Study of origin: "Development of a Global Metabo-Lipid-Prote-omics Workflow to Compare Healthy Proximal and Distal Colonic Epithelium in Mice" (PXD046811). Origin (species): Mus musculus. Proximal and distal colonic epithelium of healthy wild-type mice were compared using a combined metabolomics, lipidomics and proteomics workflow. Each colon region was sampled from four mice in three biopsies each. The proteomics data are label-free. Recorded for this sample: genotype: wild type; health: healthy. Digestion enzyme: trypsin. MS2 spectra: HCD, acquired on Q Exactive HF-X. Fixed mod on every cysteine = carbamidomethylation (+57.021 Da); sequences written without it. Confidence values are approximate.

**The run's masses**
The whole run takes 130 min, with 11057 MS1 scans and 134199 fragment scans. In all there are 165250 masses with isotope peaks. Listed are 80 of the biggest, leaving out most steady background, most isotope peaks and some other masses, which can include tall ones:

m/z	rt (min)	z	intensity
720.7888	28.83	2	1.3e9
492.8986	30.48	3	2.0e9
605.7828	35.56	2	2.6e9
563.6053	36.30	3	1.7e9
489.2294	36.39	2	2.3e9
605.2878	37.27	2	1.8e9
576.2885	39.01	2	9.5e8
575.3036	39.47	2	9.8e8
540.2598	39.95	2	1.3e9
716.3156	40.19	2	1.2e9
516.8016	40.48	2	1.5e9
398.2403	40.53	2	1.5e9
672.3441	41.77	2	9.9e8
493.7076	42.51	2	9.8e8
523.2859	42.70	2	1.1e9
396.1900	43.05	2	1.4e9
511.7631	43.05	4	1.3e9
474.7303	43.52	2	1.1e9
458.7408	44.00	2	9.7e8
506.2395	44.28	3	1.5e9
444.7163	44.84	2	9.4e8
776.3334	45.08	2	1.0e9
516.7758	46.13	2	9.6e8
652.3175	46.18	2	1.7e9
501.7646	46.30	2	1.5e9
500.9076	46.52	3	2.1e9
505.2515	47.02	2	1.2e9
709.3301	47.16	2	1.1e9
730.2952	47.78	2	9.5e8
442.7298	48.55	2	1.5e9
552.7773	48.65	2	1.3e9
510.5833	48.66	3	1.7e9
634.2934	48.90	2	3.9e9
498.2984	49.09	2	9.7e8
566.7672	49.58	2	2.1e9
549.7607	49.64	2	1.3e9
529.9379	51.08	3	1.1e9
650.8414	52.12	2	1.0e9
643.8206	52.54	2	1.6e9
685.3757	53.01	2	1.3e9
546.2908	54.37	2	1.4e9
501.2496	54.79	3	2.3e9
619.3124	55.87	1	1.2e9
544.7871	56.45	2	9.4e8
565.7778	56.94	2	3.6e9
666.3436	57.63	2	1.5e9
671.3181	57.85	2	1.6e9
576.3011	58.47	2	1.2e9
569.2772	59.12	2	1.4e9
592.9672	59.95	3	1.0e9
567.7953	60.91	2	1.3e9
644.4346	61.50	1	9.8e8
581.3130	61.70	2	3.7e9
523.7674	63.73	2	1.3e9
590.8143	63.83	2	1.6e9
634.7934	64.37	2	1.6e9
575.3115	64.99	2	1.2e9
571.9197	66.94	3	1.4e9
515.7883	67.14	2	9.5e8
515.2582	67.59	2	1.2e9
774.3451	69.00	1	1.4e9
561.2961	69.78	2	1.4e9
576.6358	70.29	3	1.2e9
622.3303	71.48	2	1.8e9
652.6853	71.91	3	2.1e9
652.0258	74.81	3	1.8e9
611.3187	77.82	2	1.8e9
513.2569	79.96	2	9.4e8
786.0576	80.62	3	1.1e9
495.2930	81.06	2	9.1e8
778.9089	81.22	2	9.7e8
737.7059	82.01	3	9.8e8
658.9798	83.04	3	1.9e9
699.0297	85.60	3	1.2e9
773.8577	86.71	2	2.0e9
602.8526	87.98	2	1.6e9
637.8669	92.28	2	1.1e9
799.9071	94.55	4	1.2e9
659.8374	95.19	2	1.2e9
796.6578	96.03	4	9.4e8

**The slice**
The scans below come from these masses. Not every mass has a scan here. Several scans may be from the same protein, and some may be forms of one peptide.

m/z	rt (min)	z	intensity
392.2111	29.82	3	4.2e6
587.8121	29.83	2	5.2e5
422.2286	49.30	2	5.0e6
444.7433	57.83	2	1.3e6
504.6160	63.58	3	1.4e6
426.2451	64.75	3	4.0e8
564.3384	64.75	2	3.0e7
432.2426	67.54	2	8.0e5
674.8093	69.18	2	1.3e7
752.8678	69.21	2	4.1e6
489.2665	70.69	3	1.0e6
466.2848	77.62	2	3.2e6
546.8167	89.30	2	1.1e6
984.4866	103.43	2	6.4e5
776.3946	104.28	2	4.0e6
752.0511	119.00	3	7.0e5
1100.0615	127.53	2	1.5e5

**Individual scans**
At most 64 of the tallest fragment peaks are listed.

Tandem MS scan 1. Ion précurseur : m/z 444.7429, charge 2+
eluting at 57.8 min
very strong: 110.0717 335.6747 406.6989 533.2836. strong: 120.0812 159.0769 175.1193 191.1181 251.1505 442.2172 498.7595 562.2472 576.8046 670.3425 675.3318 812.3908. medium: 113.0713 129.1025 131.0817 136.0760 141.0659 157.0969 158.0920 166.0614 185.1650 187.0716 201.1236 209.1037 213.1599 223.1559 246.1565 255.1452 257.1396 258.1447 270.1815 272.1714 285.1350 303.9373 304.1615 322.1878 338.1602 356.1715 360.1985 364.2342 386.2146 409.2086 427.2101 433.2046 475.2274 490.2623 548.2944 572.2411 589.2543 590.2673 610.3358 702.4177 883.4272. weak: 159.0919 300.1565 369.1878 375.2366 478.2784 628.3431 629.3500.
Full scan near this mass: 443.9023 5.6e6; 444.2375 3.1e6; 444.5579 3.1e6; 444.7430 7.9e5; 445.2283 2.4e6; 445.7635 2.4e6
Annotation:
y1-NH3	158.0920
a2	159.0769
y1	175.1193
b2	187.0716
b3	300.1565
y3	375.2366
y4	490.2623
y6	702.4177
Interpretation: GELVDLSR [90%]

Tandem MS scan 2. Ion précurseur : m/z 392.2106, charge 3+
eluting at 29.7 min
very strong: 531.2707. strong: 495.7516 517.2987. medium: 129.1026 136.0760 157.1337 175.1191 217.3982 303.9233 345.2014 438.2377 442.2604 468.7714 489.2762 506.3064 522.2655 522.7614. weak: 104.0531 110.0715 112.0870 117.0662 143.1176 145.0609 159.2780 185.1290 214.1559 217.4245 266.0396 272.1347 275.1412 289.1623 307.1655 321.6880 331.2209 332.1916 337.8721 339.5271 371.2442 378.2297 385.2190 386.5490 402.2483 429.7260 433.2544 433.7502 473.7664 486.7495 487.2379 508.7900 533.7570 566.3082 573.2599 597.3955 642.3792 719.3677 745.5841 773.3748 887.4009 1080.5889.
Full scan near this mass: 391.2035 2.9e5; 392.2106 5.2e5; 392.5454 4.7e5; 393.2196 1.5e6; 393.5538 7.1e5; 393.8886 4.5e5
Annotation:
immonium R-NH3	112.0870
a2	157.1337
y1	175.1191
b2	185.1290
y2-NH3	272.1347
y2	289.1623
y3-NH3	385.2190
y3	402.2483
y7-NH3^2+	429.7260
y7^2+	438.2377
y8-H2O^2+	486.7495
y8-NH3^2+	487.2379
y4	489.2762
y8^2+	495.7516
y9-H2O^2+	522.2655
y9-NH3^2+	522.7614
y9^2+	531.2707
y6	719.3677
b7	773.3748
Interpretation: LADRTESLNR [99%]

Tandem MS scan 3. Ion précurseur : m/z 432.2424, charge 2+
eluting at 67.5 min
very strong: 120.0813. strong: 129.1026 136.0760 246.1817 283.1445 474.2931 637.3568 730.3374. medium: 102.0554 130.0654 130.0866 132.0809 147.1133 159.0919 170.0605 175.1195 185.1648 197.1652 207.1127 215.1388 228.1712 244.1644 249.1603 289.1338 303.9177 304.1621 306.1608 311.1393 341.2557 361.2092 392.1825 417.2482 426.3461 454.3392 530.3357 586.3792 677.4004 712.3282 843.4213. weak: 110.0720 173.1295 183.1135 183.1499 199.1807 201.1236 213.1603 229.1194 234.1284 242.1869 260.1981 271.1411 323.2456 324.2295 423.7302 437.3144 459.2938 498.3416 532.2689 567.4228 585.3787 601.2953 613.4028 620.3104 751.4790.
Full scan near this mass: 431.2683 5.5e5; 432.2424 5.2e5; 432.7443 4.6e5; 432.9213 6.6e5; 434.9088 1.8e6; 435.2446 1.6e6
Annotation:
immonium F	120.0813
y1-H2O	129.1026
y1-NH3	130.0866
y1	147.1133
immonium W	159.0919
y2-H2O	242.1869
y2	260.1981
internal AAQ	271.1411
a2	306.1608
p-NH3^2+	423.7302
y4	459.2938
y5	530.3357
y6	677.4004
Interpretation: WFAAQLK [99%]

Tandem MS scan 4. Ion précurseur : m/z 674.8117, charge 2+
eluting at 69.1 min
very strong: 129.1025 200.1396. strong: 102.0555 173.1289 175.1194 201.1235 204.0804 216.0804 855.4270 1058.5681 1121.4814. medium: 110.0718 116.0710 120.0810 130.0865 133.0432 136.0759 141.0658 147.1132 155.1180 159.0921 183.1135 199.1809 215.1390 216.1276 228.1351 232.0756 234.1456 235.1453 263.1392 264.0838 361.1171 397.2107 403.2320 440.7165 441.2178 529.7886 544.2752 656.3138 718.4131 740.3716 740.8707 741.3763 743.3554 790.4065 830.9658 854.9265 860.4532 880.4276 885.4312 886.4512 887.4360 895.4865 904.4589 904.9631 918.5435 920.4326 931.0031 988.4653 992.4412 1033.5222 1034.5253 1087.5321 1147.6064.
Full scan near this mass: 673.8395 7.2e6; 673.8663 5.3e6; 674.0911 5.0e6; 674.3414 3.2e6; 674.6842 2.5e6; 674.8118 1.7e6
Annotation:
immonium E	102.0555
immonium F	120.0810
y1-H2O	129.1025
y1-NH3	130.0865
immonium Y	136.0759
y1	147.1132
a2	200.1396
b2	228.1351
y2	234.1456
y3	397.2107
y4	544.2752
y8	992.4412
y9	1121.4814
Interpretation: NIEDTTMFYSK [99%]
Likely interfering peptide: KEIDQEAAVEVSQLRDPQHDLDR/4 at m/z 673.59, with y1 175.1194, y3 403.2320, b6 743.3554, y7 880.4276, b8 885.4312

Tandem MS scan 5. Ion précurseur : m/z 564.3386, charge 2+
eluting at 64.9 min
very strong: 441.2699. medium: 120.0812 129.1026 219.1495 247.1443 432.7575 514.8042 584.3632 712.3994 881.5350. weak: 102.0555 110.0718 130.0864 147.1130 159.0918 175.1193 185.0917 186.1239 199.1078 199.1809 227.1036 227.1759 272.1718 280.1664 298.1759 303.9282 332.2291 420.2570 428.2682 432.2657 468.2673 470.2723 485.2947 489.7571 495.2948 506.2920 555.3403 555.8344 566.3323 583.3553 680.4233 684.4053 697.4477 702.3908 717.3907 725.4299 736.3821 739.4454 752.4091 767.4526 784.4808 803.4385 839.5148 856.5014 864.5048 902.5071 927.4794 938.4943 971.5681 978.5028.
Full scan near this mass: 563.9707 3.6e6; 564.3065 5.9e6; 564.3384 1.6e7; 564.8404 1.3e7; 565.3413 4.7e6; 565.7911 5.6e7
Annotation:
y1	175.1193
y2	272.1718
y3	428.2682
b9-H2O^2+	468.2673
p-H2O^2+	555.3403
p-NH3^2+	555.8344
y4	584.3632
y6-NH3	767.4526
y6	784.4808
b8	856.5014
Interpretation: KASGTVRRPR [90%]

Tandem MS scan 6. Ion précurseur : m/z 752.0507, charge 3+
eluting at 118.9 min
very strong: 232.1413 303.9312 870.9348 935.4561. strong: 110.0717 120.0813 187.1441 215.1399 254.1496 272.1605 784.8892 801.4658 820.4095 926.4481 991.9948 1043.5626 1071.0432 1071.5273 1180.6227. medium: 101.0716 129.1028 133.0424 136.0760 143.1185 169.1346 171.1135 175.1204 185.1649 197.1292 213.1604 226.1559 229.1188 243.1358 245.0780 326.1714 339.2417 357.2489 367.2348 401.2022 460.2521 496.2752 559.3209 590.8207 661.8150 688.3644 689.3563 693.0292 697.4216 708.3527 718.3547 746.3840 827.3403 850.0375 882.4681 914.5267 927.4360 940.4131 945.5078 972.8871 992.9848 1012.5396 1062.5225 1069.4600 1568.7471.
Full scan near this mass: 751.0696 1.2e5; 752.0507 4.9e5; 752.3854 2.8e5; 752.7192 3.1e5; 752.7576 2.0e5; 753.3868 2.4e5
Annotation:
immonium H	110.0717
immonium C(cam)	133.0424
a2	143.1185
b2	171.1135
y1	175.1204
internal VL-CO	185.1649
internal TL-CO	187.1441
internal TL-H2O	197.1292
internal VL	213.1604
internal TL	215.1399
internal EV	229.1188
y2	232.1413
internal LE	243.1358
b3-H2O	254.1496
b3	272.1605
b4-H2O	367.2348
internal GTLE	401.2022
y4	460.2521
b5-H2O	496.2752
y5	559.3209
y10^2+	590.8207
b12-H2O^2+	661.8150
y6	688.3644
b13-H2O^2+	718.3547
p-NH3^3+	746.3840
y13^2+	784.8892
y14^2+	820.4095
y15^2+	870.9348
y8	914.5267
y16-H2O^2+	926.4481
y16^2+	935.4561
y17^2+	991.9948
y9	1043.5626
y19-NH3^2+	1062.5225
y19^2+	1071.0432
y10	1180.6227
Interpretation: LGTLETACEVHEILEVLDGR [99%]

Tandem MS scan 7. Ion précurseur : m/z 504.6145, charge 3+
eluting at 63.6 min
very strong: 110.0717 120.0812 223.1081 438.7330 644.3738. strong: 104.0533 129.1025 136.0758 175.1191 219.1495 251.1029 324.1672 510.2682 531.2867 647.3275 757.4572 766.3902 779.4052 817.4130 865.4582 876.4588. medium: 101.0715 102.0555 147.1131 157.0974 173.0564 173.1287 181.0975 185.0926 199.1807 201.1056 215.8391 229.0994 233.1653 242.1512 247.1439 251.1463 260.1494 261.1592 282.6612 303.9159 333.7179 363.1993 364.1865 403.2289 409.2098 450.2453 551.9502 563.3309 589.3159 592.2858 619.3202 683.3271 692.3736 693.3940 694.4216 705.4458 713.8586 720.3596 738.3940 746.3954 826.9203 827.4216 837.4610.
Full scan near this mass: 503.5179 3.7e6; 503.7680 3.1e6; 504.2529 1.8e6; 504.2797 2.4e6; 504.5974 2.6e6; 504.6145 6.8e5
Annotation:
immonium Q	101.0715
immonium E	102.0555
immonium M	104.0533
y1-H2O	129.1025
y1	147.1131
b6-NH3^2+	282.6612
y7^2+	409.2098
b6-H2O	563.3309
y5	589.3159
b7	694.4216
y6	720.3596
y7	817.4130
Interpretation: LKGQGPLPMEAIEK as its M+1 isotope [60%] or TTVRHPIRTSTDK [5%]

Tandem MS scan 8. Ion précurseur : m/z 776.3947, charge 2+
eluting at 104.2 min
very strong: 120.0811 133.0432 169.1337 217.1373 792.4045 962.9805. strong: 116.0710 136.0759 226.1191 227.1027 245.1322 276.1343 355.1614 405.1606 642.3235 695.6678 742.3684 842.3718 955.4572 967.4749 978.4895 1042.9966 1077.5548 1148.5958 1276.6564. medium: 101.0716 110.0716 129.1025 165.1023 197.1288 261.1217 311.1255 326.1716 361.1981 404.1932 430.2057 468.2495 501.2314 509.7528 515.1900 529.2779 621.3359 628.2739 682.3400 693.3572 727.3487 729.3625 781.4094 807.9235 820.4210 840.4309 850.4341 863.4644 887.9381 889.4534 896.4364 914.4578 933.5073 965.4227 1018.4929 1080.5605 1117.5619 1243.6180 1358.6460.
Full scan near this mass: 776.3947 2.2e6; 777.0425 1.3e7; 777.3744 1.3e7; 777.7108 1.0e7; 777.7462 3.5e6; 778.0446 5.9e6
Annotation:
immonium Q	101.0716
immonium F	120.0811
b2	276.1343
b3	404.1932
y5	693.3572
y7	863.4644
y8	978.4895
y9	1077.5548
y10	1148.5958
y11	1276.6564
Interpretation: FQQAVDAVEEFLR [99%]
Likely interfering peptide: LMCPQEIVDYIADKKDVYE/3 at m/z 777.04, with b2 245.1322, y2 311.1255, b3 405.1606, y6 781.4094, y7 896.4364, y8 967.4749, y9 1080.5605, y10 1243.6180, y11 1358.6460

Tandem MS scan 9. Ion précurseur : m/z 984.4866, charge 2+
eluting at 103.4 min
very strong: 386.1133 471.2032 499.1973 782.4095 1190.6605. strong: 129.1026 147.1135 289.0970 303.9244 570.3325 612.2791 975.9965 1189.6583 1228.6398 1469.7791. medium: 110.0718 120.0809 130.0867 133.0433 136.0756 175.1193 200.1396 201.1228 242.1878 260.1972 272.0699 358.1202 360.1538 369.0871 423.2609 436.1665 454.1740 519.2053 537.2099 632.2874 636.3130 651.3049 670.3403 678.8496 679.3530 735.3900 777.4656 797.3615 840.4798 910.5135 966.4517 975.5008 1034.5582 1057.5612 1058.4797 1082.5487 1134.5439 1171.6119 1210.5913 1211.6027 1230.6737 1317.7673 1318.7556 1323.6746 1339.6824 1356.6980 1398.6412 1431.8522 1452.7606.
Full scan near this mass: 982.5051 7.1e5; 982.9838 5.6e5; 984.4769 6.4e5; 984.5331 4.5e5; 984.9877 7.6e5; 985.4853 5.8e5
Annotation:
immonium F	120.0809
y1-H2O	129.1026
y1-NH3	130.0867
a1	133.0433
immonium Y	136.0756
y1	147.1135
y2-H2O	242.1878
y2	260.1972
b2-NH3	272.0699
b2	289.0970
a3	358.1202
internal PDF	360.1538
b3-NH3	369.0871
b3	386.1133
y3	423.2609
a4	471.2032
b4	499.1973
y4	570.3325
b5	612.2791
y11-NH3^2+	670.3403
y11^2+	678.8496
y11^2+ isotope	679.3530
y12^2+	735.3900
y6	782.4095
b7	797.3615
y7	910.5135
y8	1057.5612
b9	1058.4797
y9	1171.6119
y10-NH3	1211.6027
y10	1228.6398
y11-NH3	1339.6824
y11	1356.6980
b12	1398.6412
y12-NH3	1452.7606
y12	1469.7791
Interpretation: CQN(-nh3)ILQGNFKPDFYLK [70%]

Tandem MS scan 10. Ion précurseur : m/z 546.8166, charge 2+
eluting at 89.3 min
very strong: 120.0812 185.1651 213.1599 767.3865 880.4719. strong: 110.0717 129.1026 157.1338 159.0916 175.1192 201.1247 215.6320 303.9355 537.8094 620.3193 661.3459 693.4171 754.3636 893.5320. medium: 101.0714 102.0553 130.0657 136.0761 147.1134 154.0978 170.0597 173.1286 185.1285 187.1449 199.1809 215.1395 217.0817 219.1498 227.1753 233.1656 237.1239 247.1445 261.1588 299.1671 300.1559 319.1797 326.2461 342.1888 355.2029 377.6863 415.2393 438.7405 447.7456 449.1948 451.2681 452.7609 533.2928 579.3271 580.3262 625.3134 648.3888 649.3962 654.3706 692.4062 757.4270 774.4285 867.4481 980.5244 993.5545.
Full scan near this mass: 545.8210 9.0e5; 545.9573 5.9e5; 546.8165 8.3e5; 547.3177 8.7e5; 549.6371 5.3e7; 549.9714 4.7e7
Annotation:
immonium Q	101.0714
immonium F	120.0812
y1	175.1192
a2	185.1651
b2	213.1599
b3	326.2461
y4	533.2928
p-H2O^2+	537.8094
y5	620.3193
y6	767.3865
y7	880.4719
y8	993.5545
Interpretation: VLIFSQMVR [99%]
Likely interfering peptide: RGQPWEIILVCNR/3 at m/z 547.63, with b3 342.1888, y3 449.1948, y5 661.3459, b6 754.3636, y6 774.4285, b7 867.4481

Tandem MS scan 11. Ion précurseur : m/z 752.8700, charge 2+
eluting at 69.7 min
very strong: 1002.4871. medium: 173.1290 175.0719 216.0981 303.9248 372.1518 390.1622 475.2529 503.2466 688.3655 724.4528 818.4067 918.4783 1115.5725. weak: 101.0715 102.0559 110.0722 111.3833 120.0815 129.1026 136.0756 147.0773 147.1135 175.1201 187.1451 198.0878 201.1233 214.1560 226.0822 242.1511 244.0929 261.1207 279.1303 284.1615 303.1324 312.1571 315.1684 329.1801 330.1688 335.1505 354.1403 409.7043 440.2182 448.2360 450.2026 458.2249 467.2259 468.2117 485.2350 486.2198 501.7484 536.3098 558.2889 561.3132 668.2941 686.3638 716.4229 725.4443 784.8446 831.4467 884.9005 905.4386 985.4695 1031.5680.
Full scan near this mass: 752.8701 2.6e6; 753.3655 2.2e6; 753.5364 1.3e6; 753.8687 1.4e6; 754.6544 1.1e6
Annotation:
immonium Q	101.0715
a2	147.0773
b2	175.0719
y1	175.1201
internal SQ-H2O	198.0878
internal QI-CO	214.1560
internal SQ	216.0981
internal QI	242.1511
b3-H2O	244.0929
internal SSQ	303.1324
internal SQI	329.1801
y2	335.1505
b4-H2O	372.1518
b4	390.1622
y6^2+	409.7043
y3	448.2360
a5	475.2529
b5-H2O	485.2350
b5-NH3	486.2198
y8^2+	501.7484
b5	503.2466
y9^2+	558.2889
y4	561.3132
y6	818.4067
y7	905.4386
y8-NH3	985.4695
y8	1002.4871
y9	1115.5725
Interpretation: SSSQIPSPCLICR [99%]

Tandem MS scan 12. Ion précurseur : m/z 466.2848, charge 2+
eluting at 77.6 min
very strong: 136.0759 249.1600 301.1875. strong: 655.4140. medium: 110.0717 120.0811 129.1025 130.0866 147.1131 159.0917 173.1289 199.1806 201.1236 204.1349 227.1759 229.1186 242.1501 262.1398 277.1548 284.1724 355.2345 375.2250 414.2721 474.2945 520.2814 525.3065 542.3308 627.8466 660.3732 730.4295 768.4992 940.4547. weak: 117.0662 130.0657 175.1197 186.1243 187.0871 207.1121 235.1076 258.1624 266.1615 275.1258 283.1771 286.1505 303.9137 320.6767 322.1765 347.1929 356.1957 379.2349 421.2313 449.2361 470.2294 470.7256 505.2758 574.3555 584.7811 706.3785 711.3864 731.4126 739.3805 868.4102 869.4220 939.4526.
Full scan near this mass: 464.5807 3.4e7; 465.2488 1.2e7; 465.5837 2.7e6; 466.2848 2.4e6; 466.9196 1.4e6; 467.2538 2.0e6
Annotation:
y1-H2O	129.1025
y1-NH3	130.0866
immonium Y	136.0759
y1	147.1131
y2-H2O	186.1243
internal LL-CO	199.1806
y2	204.1349
internal LL	227.1759
internal LQ	242.1501
a2	249.1600
b2	277.1548
y3-H2O	283.1771
y3	301.1875
internal LLQ	355.2345
y4	414.2721
y5-NH3	525.3065
y5	542.3308
y6	655.4140
y7	768.4992
Interpretation: YLLQLPGK [99%]

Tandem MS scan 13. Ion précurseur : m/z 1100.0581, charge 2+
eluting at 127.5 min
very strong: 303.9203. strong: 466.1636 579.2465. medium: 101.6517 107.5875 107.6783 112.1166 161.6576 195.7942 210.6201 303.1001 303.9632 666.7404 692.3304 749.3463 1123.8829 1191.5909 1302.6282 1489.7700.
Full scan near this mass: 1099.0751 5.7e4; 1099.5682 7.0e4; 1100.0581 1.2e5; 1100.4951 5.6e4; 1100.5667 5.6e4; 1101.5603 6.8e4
Annotation: none made
Interpretation: no confident match

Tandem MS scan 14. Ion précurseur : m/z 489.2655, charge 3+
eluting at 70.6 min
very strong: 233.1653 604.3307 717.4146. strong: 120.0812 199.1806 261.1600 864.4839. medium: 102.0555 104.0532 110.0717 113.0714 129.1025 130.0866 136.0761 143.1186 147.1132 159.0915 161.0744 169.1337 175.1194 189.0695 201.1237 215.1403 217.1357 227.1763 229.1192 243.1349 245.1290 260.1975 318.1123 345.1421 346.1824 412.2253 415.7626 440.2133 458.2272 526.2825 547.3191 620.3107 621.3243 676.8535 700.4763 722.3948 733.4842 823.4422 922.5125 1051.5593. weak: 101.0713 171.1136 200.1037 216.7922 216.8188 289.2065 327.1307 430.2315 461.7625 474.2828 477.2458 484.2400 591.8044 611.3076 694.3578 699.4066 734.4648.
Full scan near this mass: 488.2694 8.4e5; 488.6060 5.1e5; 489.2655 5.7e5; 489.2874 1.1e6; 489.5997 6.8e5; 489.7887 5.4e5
Annotation:
immonium E	102.0555
immonium M	104.0532
immonium F	120.0812
y1	175.1194
a2	199.1806
b2	227.1763
internal GME	318.1123
y3	346.1824
y7^2+	412.2253
y8^2+	461.7625
y4	474.2828
y9^2+	526.2825
y10^2+	591.8044
y5-NH3	604.3307
y11-H2O^2+	611.3076
y11^2+	620.3107
y12^2+	676.8535
y6	722.3948
y7	823.4422
y8	922.5125
y9	1051.5593
Interpretation: ILGMEVTTFKGNR [99%]

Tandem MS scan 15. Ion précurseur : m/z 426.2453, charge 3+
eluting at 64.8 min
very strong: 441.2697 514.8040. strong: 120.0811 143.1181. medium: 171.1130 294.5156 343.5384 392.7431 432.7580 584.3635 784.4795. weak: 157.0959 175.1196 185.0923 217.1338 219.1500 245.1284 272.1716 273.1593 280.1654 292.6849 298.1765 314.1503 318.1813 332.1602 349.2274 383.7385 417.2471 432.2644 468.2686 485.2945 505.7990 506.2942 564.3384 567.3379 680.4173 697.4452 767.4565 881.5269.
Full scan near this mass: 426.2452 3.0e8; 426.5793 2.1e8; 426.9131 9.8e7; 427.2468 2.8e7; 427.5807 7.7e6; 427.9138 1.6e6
Annotation:
y1	175.1196
y2	272.1716
y4^2+	292.6849
y6-H2O^2+	383.7385
y6^2+	392.7431
y10^2+	564.3384
y4-NH3	567.3379
y4	584.3635
y6-NH3	767.4565
y6	784.4795
Interpretation: M(ox)KASGTVRRPR as its M+2 isotope [65%]

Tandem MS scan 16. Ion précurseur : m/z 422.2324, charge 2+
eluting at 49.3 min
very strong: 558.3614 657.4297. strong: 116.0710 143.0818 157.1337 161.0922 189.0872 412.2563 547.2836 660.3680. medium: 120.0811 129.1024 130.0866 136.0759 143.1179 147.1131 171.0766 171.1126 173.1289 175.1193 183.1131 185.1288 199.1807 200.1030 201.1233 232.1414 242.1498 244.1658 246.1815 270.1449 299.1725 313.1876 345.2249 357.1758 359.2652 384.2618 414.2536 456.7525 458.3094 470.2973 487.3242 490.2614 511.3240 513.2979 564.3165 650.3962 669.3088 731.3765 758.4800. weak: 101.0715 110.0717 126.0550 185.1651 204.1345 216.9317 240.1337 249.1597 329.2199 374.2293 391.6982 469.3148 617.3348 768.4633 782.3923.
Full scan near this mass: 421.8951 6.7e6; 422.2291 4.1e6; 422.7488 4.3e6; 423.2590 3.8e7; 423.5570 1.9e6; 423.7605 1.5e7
Annotation:
a1	101.0715
y1-H2O	129.1024
y1-NH3	130.0866
y1	147.1131
b2	242.1498
b3	357.1758
b5-H2O	564.3165
Interpretation: QLDKPDK [35%]

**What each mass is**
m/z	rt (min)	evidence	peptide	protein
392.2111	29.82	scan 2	LADRTESLNR	Lsp1
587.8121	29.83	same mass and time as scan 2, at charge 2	LADRTESLNR	Lsp1
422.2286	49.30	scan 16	QLDKPDK (only a guess)	Chd2, if the peptide is right
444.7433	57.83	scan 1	GELVDLSR	Cc2d1a
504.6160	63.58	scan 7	LKGQGPLPMEAIEK as its M+1 isotope (uncertain)	Cc2d1a, if the peptide is right
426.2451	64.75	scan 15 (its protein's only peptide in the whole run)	M(ox)KASGTVRRPR as its M+2 isotope (uncertain)	Rpl18a, if the peptide is right (rests on one peptide)
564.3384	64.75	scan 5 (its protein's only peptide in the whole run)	KASGTVRRPR	Rpl18a (rests on one peptide)
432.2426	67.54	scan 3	WFAAQLK	Klhdc4
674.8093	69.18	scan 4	NIEDTTMFYSK	Glod5
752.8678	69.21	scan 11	SSSQIPSPCLICR	Glod5
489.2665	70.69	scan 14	ILGMEVTTFKGNR	Glod5
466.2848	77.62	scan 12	YLLQLPGK	Ggps1
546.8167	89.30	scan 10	VLIFSQMVR	Chd2 (or a close relative)
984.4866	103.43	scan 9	CQN(-nh3)ILQGNFKPDFYLK (uncertain)	Glyr1, if the peptide is right
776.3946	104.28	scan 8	FQQAVDAVEEFLR	Glyr1
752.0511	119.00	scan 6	LGTLETACEVHEILEVLDGR	Cc2d1a
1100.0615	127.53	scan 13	no label	-

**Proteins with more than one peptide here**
- Scans 1 and 6: 2 peptides of Coiled-coil and C2 domain-containing protein 1A (Cc2d1a, Q8K1A6). These scans cover residues 296-303 and 751-770 of its 943 residues. Scan 7 may belong here too.
- Scans 4, 11 and 14: 3 peptides of Glyoxalase domain-containing protein 5 (Glod5, Q9D8I3). These scans cover residues 13-25 and 35-58 of its 148 residues.